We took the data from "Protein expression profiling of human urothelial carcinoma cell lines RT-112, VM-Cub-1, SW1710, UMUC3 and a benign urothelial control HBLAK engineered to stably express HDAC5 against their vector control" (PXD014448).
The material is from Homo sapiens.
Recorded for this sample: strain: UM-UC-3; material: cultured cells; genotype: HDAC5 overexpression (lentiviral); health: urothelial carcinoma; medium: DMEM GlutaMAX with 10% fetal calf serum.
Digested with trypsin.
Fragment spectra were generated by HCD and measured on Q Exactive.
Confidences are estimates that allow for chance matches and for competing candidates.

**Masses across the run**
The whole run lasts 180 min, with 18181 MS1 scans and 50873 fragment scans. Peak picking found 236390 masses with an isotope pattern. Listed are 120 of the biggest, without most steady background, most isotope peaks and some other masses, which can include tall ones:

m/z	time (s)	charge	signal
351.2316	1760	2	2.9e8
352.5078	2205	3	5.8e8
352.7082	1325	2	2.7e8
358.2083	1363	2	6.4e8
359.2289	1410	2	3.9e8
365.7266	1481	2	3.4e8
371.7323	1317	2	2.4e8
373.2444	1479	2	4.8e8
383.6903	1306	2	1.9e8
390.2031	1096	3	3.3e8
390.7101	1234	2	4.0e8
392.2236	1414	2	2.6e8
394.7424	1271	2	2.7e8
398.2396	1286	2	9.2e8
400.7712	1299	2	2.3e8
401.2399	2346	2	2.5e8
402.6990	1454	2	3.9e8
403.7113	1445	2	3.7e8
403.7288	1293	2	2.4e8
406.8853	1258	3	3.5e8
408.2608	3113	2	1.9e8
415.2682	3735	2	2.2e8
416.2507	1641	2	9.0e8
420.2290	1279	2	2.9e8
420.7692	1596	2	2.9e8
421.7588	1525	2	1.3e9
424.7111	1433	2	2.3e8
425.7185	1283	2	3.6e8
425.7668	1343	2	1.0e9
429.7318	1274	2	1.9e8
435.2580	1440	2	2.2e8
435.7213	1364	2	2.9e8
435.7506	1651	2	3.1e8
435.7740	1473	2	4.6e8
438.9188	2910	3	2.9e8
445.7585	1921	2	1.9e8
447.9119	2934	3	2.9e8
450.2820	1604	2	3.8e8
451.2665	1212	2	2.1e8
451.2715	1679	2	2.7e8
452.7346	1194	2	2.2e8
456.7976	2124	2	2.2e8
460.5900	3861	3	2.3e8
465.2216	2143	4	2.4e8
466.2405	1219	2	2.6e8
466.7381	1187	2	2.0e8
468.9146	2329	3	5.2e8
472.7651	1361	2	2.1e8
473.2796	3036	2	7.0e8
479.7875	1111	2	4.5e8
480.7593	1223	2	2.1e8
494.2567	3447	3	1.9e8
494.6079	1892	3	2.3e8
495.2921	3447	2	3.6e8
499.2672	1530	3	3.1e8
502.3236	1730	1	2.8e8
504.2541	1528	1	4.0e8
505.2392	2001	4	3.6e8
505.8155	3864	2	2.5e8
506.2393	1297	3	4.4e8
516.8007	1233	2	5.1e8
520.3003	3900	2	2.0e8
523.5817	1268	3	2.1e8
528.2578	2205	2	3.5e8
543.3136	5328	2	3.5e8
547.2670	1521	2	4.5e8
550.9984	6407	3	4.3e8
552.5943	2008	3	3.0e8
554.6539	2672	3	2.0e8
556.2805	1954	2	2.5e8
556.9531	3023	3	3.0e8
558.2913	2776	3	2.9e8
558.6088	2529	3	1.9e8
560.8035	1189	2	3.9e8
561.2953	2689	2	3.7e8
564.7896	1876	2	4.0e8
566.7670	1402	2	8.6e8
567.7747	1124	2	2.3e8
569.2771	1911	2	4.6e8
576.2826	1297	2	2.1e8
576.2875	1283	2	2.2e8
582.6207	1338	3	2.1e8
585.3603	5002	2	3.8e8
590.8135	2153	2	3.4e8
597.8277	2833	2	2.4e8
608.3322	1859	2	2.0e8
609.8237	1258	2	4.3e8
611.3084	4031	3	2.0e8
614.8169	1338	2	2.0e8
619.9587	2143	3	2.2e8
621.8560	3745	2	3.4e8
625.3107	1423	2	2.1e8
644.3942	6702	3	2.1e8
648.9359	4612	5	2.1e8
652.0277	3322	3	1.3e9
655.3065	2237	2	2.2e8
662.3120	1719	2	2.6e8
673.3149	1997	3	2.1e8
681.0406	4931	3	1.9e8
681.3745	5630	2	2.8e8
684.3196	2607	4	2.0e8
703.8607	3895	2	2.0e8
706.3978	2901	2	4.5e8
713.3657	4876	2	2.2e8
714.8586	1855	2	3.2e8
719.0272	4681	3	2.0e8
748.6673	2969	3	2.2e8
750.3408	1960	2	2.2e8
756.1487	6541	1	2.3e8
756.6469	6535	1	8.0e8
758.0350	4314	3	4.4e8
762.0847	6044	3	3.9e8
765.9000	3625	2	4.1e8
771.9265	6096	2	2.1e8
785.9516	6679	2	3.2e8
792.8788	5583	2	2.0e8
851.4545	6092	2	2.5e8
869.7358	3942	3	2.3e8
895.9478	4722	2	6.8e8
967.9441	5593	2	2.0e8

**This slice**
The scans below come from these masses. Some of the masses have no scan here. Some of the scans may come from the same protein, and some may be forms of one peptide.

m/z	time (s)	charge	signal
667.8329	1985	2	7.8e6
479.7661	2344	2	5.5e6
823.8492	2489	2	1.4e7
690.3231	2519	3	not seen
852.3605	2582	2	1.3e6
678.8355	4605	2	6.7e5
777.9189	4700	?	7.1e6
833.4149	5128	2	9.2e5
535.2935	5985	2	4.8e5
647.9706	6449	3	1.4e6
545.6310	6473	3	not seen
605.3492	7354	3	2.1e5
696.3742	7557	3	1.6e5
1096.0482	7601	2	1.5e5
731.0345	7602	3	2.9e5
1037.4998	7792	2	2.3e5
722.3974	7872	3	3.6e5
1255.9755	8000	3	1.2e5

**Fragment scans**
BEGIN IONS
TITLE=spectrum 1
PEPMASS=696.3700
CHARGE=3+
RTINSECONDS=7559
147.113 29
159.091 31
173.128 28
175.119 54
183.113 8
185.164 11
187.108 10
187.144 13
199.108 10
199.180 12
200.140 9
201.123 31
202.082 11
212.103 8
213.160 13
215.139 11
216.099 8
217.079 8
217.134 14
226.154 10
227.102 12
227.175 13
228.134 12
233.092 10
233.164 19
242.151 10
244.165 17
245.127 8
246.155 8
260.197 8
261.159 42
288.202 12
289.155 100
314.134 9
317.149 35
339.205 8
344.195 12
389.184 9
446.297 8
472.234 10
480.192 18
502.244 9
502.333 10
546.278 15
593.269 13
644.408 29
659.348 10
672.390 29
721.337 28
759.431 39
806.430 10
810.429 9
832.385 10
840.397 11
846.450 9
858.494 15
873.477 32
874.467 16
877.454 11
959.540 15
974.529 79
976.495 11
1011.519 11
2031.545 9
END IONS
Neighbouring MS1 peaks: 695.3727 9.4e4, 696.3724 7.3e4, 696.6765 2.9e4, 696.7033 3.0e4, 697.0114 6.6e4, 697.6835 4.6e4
Annotated peaks: y1 +K at 147.11, y2 +L at 260.20, y4 +SV at 446.30, y6 +PE at 672.39, y7 +S at 759.43, y8 +V at 858.49, y9 +T at 959.54, b3 +(cam)-VC(cam)Y at 480.19, b4 +I at 593.27, b6 +AG at 721.34, y4-NH3++ at 215.14
Peptide call: (cam)-VC(cam)YIAGFFLTVSPESVLK - 75%
From: Adenosine kinase (ADK, P55263), if the peptide is right

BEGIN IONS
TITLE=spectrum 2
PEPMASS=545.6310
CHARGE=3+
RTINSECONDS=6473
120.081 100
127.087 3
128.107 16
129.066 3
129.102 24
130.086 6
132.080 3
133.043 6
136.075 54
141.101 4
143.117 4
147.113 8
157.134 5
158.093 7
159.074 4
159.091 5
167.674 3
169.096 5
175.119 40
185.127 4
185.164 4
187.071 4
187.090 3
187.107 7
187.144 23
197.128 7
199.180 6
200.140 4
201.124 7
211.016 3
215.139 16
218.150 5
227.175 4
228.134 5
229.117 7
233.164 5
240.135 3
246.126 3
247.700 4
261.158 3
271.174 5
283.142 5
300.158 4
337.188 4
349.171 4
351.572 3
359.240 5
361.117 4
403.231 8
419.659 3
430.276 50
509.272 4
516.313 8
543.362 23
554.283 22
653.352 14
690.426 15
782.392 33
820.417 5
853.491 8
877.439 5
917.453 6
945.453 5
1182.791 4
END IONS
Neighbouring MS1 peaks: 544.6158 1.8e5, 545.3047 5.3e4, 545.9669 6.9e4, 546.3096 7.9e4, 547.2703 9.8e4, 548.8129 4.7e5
Annotated peaks: y1 +R at 175.12, y3 +AL at 359.24, y4 +A at 430.28, y5 +I at 543.36, y6 +F at 690.43, y7 +Y at 853.49, b4 at 554.28, b5 +V at 653.35, b6 +E at 782.39, b7 +Y at 945.45, y1-NH3 at 158.09, y2-NH3 at 271.17, int. IA-CO at 157.13, int. IA at 185.13, int. VE-CO at 201.12, int. VE at 229.12, int. FI-CO at 233.16, int. FI at 261.16, int. FIAA at 403.23, immonium F at 120.08, immonium Y at 136.08, immonium W at 159.09
Peptide call: (cam)-RPGWVEYFIAALR - 65%
From: Mitochondrial antiviral-signaling protein (MAVS, Q7Z434), if the peptide is right

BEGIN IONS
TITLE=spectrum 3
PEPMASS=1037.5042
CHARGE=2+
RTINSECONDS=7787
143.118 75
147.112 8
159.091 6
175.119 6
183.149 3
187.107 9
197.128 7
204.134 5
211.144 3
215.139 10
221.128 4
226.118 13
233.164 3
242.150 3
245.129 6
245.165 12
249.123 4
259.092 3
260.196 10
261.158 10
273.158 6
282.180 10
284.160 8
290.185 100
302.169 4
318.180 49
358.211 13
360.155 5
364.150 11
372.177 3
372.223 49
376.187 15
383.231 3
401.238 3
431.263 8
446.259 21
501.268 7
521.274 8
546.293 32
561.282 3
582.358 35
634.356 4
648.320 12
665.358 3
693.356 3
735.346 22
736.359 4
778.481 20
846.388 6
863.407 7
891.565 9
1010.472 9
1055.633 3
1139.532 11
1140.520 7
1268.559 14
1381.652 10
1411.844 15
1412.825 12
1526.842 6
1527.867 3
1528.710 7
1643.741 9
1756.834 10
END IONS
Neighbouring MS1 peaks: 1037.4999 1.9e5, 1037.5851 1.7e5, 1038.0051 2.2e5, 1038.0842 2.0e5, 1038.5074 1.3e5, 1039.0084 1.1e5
Annotated peaks: y1 +K at 147.11, y2 +I at 260.20, y4 +GE at 446.26, y5 +D at 561.28, y6 +S at 648.32, y7 +S at 735.35, y8 +Q at 863.41, y9 +F at 1010.47, y10 +E at 1139.53, y11 +E at 1268.56, y12 +L at 1381.65, y13 +F at 1528.71, y14 +D at 1643.74, y15 +L at 1756.83, b2 +(cam)-LF at 318.18, b3 +L at 431.26, b4 +D at 546.29, b5 +F at 693.36, y8-NH3 at 846.39, a1 at 143.12, a2 at 290.19, int. FL-CO at 233.16, int. EE at 259.09, int. FL at 261.16, int. LEE at 372.18, int. FLD at 376.19
Peptide call: (cam)-LFLDFLEEFQSSDGEIK - 70%
From: DNA replication licensing factor MCM6 (MCM6, Q14566), if the peptide is right

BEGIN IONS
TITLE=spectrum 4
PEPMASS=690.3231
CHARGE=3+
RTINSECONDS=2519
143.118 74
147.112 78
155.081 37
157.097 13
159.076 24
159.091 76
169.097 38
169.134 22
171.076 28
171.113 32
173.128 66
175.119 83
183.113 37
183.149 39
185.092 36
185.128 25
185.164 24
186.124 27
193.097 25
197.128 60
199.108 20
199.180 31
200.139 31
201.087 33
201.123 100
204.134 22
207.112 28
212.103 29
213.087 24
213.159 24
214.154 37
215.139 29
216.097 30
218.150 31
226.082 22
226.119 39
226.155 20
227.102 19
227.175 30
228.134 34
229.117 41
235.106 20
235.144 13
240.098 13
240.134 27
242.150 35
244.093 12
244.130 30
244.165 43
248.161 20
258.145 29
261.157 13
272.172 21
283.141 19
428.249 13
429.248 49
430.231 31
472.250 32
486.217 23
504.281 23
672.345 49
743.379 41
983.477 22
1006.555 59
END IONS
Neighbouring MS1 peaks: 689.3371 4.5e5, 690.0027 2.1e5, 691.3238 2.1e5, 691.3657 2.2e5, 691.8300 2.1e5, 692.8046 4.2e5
Annotated peaks: y1 +K at 147.11, y4 +PGQ at 429.25, y7 +EGQ at 743.38, b1 +(cam)-L at 171.11, b2 +A at 242.15, b4 +ED at 486.22, y2-NH3 at 258.15, a1 at 143.12, a2 at 214.15
Peptide call: (cam)-LAEDAPNFDGPAAEGQPGQK - 40%
From: Eukaryotic translation initiation factor 4 gamma 2 (EIF4G2, P78344), if the peptide is right

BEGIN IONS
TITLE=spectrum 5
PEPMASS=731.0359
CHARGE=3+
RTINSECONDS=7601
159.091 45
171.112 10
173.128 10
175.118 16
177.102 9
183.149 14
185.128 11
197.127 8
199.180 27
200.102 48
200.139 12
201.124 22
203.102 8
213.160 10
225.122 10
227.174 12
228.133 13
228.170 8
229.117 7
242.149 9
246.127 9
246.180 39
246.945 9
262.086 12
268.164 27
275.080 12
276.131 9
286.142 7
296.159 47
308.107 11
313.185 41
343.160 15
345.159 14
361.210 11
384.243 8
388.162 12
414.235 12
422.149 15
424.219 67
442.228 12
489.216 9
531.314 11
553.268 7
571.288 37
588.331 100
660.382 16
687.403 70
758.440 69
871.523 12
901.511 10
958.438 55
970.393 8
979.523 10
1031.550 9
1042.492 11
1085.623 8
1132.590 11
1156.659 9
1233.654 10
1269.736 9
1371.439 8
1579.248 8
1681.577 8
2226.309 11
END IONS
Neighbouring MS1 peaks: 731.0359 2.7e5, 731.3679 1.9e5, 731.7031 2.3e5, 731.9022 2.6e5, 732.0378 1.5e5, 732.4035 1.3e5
Annotated peaks: y2 +VK at 246.18, y3 +D at 361.21, y5 +GL at 531.31, y6 +G at 588.33, y7 +V at 687.40, y8 +A at 758.44, y9 +L at 871.52, y10 +C(cam) at 1031.55, y11 +T at 1132.59, y12 +T at 1233.65, b2 +(pyro)-QL at 225.12, b3 +A at 296.16, b4 +Q at 424.22, b5 +F at 571.29, b8 +C(cam)NI at 958.44, y2-H2O at 228.17, b5-H2O at 553.27, a2 at 197.13, a3 at 268.16, int. AV at 171.11, int. LA at 185.13, int. AQ at 200.10, int. NI-CO at 200.14, int. LD-CO at 201.12, int. TT at 203.10, int. NI at 228.13, int. LD at 229.12, int. TC(cam) at 262.09, int. C(cam)N at 275.08, int. QF at 276.13, int. FC(cam) at 308.11, int. LAQ at 313.19, int. GGLD at 343.16, int. C(cam)LA at 345.16, int. C(cam)NI at 388.16, int. FC(cam)N at 422.15
Peptide call: (pyro)-QLAQFC(cam)NITTC(cam)LAVGGLDVK - 99%
From: Probable ATP-dependent RNA helicase DDX27 (DDX27, Q96GQ7)

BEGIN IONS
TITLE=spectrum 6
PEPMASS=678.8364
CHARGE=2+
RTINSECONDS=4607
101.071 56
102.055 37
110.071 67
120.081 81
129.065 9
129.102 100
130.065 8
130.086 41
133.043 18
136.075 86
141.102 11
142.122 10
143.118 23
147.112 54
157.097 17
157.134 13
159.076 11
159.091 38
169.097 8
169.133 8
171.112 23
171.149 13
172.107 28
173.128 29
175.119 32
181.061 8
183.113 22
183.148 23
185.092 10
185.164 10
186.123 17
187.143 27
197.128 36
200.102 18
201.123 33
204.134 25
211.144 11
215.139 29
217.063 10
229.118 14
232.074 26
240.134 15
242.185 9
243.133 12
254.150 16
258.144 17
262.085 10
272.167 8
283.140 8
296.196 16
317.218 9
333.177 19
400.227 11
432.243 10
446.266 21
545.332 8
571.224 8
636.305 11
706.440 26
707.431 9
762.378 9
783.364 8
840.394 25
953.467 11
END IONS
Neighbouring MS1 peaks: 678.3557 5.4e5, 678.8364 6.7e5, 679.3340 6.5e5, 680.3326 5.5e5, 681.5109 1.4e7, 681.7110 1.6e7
Annotated peaks: y1 +K at 147.11, y4 +GID at 432.24, y5 +I at 545.33, y7 +GC(cam) at 762.38, b1 +(cam)-A at 129.07, b2 +A at 200.10, y1-H2O at 129.10, y1-NH3 at 130.09, b3-H2O at 283.14, a1 at 101.07, a2 at 172.11, immonium F at 120.08, immonium C(cam) at 133.04
Peptide call: (cam)-AATFFGC(cam)IGIDK - 70%
From: Adenosine kinase (ADK, P55263), if the peptide is right

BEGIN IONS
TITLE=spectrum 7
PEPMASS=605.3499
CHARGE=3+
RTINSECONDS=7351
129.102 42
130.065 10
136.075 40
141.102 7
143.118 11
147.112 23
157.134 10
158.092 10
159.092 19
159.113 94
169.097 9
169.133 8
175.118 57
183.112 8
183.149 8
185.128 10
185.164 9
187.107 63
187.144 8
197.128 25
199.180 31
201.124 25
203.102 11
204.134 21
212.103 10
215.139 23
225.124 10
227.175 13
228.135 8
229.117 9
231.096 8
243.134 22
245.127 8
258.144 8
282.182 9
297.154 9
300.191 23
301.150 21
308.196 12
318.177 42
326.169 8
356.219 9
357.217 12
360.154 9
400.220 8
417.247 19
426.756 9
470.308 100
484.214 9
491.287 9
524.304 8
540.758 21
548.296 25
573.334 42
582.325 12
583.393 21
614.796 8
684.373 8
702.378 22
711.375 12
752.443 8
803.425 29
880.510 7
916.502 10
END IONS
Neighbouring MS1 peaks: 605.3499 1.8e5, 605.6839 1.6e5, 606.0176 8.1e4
Annotated peaks: y1 +K at 147.11, y2 +G at 204.13, y3 +N at 318.18, y4 +V at 417.25, y6 +GV at 573.33, y7 +E at 702.38, y8 +T at 803.43, y9 +L at 916.50, b2 +SV at 187.11, b3 +L at 300.19, y1-H2O at 129.10, y3-NH3 at 301.15, y4-NH3 at 400.22, y7-H2O at 684.37, b2-H2O at 169.10, b3-H2O at 282.18, b5-H2O at 524.30, b9-H2O at 880.51, a2 at 159.11, int. LLE at 356.22
Peptide call: SVLLELTAALTEGVVNGK - 99%
From: GTPase Era, mitochondrial (ERAL1, O75616)

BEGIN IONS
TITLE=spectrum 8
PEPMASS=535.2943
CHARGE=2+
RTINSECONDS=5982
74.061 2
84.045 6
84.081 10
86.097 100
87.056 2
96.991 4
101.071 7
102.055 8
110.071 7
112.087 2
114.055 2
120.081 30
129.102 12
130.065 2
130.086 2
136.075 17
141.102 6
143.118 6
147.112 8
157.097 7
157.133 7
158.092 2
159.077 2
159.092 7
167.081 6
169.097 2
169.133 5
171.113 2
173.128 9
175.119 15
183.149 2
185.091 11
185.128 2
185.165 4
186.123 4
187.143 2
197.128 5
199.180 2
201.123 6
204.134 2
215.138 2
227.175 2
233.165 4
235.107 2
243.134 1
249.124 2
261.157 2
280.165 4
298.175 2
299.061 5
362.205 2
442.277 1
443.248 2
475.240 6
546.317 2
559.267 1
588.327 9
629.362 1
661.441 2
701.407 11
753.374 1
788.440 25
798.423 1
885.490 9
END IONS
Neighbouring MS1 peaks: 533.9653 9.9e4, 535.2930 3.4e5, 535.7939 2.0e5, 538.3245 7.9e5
Annotated peaks: y1 +R at 175.12, y3 +NW at 475.24, y4 +L at 588.33, y5 +L at 701.41, y6 +S at 788.44, y7 +P at 885.49, y7++ at 443.25, b1 +(ac)-A at 114.06, b2 +A at 185.09, y1-NH3 at 158.09, b2-H2O at 167.08, a2 at 157.10, int. AP-CO at 141.10, int. AP at 169.10, int. SL-CO at 173.13, int. LL-CO at 199.18, int. SL at 201.12, int. LL at 227.18, int. PSL-H2O at 280.17, int. PSL at 298.18, immonium L/I at 86.10, immonium N at 87.06, immonium R-NH3 at 112.09, immonium W at 159.09
Peptide call: (ac)-AAPSLLNWR - 99%
From: Host cell factor 2 (HCFC2, Q9Y5Z7)

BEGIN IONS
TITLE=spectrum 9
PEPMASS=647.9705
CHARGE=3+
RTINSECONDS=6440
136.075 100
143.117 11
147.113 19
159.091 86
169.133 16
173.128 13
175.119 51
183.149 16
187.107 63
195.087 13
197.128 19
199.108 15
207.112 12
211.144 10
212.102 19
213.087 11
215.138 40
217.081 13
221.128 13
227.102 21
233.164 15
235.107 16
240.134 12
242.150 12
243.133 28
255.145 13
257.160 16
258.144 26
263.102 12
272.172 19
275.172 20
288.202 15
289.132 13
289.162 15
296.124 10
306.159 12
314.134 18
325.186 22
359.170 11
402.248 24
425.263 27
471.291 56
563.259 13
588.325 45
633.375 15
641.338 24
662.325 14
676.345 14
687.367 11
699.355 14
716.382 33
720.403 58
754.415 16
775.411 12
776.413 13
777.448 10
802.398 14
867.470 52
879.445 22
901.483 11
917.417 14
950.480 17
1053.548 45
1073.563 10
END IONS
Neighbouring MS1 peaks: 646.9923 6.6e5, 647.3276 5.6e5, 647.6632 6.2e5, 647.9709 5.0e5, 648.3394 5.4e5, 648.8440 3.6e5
Annotated peaks: y1 +R at 175.12, y2 +N at 289.16, y3 +L at 402.25, y4 +W at 588.33, y5 +Q at 716.38, y6 +Y at 879.45, y7 +A at 950.48, y5-NH3 at 699.36, a2 at 187.11, int. PES-H2O at 296.12, int. PES at 314.13, immonium Y at 136.08, immonium W at 159.09
Peptide call: DVPESFTSEAYQWLNR - 90%
From: WD repeat-containing protein 75 (WDR75, Q8IWA0)

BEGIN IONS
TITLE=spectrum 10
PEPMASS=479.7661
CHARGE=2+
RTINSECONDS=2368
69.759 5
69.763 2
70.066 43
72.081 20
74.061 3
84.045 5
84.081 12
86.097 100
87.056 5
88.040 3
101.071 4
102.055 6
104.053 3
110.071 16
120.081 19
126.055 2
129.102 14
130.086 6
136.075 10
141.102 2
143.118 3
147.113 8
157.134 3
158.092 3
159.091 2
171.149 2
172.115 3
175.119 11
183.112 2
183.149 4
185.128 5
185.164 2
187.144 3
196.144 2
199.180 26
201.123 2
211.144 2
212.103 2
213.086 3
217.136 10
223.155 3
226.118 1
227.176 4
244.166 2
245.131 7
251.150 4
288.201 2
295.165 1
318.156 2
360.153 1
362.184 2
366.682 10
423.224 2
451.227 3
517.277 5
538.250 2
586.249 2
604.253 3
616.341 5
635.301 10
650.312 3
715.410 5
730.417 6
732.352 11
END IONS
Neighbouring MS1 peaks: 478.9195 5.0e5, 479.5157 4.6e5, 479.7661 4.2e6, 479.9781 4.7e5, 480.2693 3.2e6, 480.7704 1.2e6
Annotated peaks: y1 +K at 147.11, y3 +FE at 423.22, y4 +D at 538.25, y5 +P at 635.30, y5++ at 318.16, y6 +P at 732.35, y6++ at 366.68, b2 +LL at 227.18, y1-H2O at 129.10, y1-NH3 at 130.09, a2 at 199.18, int. LP-CO at 183.15, int. LP at 211.14, int. PD at 213.09, int. PDF at 360.15, int. PPDFE at 586.25, immonium P at 70.07, immonium E-H2O at 84.05, immonium K-NH3 at 84.08, immonium L/I at 86.10, immonium D at 88.04, immonium E at 102.06, immonium F at 120.08
Peptide call: LLPPDFEK - 98%
From: SH3 domain-containing kinase-binding protein 1 (SH3KBP1, Q96B97)

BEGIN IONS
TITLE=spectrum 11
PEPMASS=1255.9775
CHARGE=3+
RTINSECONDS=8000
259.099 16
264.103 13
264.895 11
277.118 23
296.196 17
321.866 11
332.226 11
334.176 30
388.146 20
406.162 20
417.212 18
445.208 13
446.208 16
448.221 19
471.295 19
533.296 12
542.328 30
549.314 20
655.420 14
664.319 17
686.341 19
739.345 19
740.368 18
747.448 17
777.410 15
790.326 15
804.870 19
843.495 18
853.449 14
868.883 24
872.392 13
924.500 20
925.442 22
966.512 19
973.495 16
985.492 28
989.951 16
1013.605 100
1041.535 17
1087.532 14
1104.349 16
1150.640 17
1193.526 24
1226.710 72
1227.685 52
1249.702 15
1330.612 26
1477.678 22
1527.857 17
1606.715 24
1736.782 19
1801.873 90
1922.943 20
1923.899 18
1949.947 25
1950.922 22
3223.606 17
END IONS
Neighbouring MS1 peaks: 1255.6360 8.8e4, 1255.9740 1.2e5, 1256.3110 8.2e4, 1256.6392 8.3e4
Annotated peaks: y4 at 471.30, y5 +A at 542.33, y6 +I at 655.42, y8 +TS at 843.50, y10 +GL at 1013.61, y12 +NV at 1226.71, y15 +STI at 1527.86, b4 at 388.15, b10 at 1087.53, b15 at 1736.78, b15++ at 868.88, b16++ +L at 925.44, b17++ +E at 989.95, b33-NH3++ at 1801.87, int. EFE at 406.16
Peptide call: SNEGK(cm)LEGLTDEFEELEFLSTINVGLTSIANLPK - 35%
From: Acidic leucine-rich nuclear phosphoprotein 32 family member A (ANP32A, P39687), if the peptide is right

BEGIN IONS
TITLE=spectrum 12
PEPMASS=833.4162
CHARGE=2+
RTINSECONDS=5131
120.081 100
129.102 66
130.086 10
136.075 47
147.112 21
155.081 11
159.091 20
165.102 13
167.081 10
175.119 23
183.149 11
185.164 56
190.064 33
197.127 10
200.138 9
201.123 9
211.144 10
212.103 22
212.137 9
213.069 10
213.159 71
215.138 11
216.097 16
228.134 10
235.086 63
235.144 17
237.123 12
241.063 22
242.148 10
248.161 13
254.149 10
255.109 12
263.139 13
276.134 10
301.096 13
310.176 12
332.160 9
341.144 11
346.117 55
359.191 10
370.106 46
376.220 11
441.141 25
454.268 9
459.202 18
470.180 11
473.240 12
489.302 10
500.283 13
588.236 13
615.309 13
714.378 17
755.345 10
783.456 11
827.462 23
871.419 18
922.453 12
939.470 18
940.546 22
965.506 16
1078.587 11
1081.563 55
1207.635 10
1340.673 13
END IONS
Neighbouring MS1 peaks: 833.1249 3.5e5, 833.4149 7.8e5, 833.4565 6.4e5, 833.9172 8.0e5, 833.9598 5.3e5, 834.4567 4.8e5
Annotated peaks: y1 +K at 147.11, y2 +T at 248.16, y3 +Q at 376.22, y4 +L at 489.30, y8 at 965.51, y9 +I at 1078.59, y10 +E at 1207.64, b2 +(cam)-C(cam)Q at 346.12, b3 +L at 459.20, y1-H2O at 129.10, y1-NH3 at 130.09, y3-NH3 at 359.19, a1 at 190.06, immonium F at 120.08
Peptide call: (cam)-C(cam)QLEINFNTLQTK - 75%
From: Alpha-actinin-4 (ACTN4, O43707) (or a close relative), if the peptide is right

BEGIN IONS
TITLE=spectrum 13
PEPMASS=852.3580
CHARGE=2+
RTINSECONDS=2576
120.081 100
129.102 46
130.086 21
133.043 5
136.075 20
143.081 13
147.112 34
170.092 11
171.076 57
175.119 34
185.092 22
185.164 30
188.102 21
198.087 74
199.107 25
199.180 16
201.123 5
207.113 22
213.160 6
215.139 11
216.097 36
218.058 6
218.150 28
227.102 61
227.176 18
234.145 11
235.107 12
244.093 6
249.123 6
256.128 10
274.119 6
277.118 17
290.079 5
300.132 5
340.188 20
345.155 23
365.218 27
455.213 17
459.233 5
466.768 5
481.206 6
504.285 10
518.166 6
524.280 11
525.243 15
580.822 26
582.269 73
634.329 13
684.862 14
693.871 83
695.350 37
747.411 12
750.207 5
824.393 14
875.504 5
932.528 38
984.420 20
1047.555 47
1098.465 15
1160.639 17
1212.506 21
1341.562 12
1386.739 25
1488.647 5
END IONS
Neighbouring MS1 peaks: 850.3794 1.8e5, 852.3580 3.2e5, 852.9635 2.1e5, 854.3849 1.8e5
Annotated peaks: y1 +K at 147.11, y2 +A at 218.15, y3 +F at 365.22, y4 +C(cam) at 525.24, y5 +G at 582.27, y6 +I at 695.35, y7 +E at 824.39, y8 +C(cam) at 984.42, y9 +N at 1098.47, y10 +N at 1212.51, y11 +E at 1341.56, b2 +(cam)-AS at 216.10, y1-H2O at 129.10, y1-NH3 at 130.09, y2-NH3 at 201.12, b2-H2O at 198.09, b3-H2O at 345.16, a2 at 188.10, int. SF-CO at 207.11, int. GC(cam) at 218.06, int. SF at 235.11, int. EN at 244.09, int. FE-CO at 249.12, int. FE at 277.12, int. C(cam)E at 290.08, int. ENNC(cam) at 518.17, immonium F at 120.08, immonium C(cam) at 133.04
Peptide call: (cam)-ASFENNC(cam)EIGC(cam)FAK - 70%
From: Eukaryotic translation initiation factor 6 (EIF6, P56537), if the peptide is right

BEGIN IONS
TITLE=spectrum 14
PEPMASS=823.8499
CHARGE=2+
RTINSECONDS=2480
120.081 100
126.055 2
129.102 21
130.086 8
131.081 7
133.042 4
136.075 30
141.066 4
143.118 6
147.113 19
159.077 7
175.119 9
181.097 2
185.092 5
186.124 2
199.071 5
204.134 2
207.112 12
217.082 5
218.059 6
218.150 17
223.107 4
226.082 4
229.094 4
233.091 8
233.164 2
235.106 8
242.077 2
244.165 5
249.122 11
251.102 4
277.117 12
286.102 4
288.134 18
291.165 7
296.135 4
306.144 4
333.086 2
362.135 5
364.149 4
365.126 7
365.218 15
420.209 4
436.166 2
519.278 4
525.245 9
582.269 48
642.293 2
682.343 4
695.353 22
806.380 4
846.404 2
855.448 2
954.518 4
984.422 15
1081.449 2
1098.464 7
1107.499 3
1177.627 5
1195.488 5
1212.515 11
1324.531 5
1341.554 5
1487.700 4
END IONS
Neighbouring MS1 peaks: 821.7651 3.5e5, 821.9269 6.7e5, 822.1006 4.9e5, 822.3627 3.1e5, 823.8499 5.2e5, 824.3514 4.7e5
Annotated peaks: y1 +K at 147.11, y2 +A at 218.15, y3 +F at 365.22, y4 +C(cam) at 525.25, y5 +G at 582.27, y6 +I at 695.35, y8 +C(cam)E at 984.42, y9 +N at 1098.46, y10 +N at 1212.52, y11 +E at 1341.55, b2 +AS at 159.08, b3 +F at 306.14, y1-H2O at 129.10, y1-NH3 at 130.09, y7-H2O at 806.38, y9-NH3 at 1081.45, y10-NH3 at 1195.49, y11-NH3 at 1324.53, b2-H2O at 141.07, b3-H2O at 288.13, a2 at 131.08, int. SF-CO at 207.11, int. GC(cam) at 218.06, int. NN at 229.09, int. SF at 235.11, int. FE-CO at 249.12, int. FE at 277.12, int. SFE at 364.15, int. GC(cam)F at 365.13, int. GC(cam)FA at 436.17, immonium F at 120.08, immonium C(cam) at 133.04
Peptide call: ASFENNC(cam)EIGC(cam)FAK - 99%
From: Eukaryotic translation initiation factor 6 (EIF6, P56537)

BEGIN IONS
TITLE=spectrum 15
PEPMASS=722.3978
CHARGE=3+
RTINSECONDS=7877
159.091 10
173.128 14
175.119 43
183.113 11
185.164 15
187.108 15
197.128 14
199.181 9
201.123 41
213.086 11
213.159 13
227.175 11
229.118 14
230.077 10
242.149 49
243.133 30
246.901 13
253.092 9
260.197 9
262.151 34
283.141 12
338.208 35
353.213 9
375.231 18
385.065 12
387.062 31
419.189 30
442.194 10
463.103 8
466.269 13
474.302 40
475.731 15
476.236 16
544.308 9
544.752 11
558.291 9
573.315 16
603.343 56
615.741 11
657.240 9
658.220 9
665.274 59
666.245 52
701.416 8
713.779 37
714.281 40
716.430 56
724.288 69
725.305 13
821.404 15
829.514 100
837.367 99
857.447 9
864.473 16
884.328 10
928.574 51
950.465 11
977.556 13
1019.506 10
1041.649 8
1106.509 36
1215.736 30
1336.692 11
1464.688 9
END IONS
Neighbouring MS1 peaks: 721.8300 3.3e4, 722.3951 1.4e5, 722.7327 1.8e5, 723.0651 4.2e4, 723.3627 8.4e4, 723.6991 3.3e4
Annotated peaks: y1 +R at 175.12, y2 +S at 262.15, y3 +L at 375.23, y4 +V at 474.30, y5 +E at 603.34, y6 +L at 716.43, y7 +I at 829.51, y8 +V at 928.57, y9 +L at 1041.65, y11 +SS at 1215.74, b2 +HD at 253.09, b6 at 724.29, b7 +L at 837.37, b7++ at 419.19, b8 +L at 950.47, b8++ at 475.73, b12 at 1336.69, b10-H2O at 1106.51, int. LS-CO at 173.13, int. LS-H2O at 183.11, int. LV-CO at 185.16, int. LL-CO at 199.18, int. LS at 201.12, int. LV at 213.16, int. LL at 227.18, int. DL at 229.12, int. DN at 230.08, int. LE at 243.13, b8++ 13C at 476.24
Peptide call: HDLEDNLLSSLVILEVLSR - 99%
From: Sperm-associated antigen 5 (SPAG5, Q96R06)

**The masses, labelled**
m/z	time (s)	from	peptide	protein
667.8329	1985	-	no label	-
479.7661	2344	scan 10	LLPPDFEK	SH3KBP1
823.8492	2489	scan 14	ASFENNC(cam)EIGC(cam)FAK	EIF6
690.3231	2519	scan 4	(cam)-LAEDAPNFDGPAAEGQPGQK (only a guess)	EIF4G2, if the peptide is right
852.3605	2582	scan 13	(cam)-ASFENNC(cam)EIGC(cam)FAK (uncertain)	EIF6, if the peptide is right
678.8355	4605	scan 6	(cam)-AATFFGC(cam)IGIDK (uncertain)	ADK, if the peptide is right
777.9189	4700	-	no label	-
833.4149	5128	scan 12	(cam)-C(cam)QLEINFNTLQTK (uncertain)	ACTN4 (or a close relative), if the peptide is right
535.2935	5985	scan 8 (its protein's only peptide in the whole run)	(ac)-AAPSLLNWR	HCFC2 (rests on one peptide)
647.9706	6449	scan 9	DVPESFTSEAYQWLNR	WDR75
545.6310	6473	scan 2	(cam)-RPGWVEYFIAALR (uncertain)	MAVS, if the peptide is right
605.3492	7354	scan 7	SVLLELTAALTEGVVNGK	ERAL1
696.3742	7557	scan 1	(cam)-VC(cam)YIAGFFLTVSPESVLK (uncertain)	ADK, if the peptide is right
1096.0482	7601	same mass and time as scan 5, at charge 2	(pyro)-QLAQFC(cam)NITTC(cam)LAVGGLDVK	DDX27
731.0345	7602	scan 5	(pyro)-QLAQFC(cam)NITTC(cam)LAVGGLDVK	DDX27
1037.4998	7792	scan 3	(cam)-LFLDFLEEFQSSDGEIK (uncertain)	MCM6, if the peptide is right
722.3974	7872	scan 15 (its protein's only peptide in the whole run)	HDLEDNLLSSLVILEVLSR	SPAG5 (rests on one peptide)
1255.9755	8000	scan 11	SNEGK(cm)LEGLTDEFEELEFLSTINVGLTSIANLPK (only a guess)	ANP32A, if the peptide is right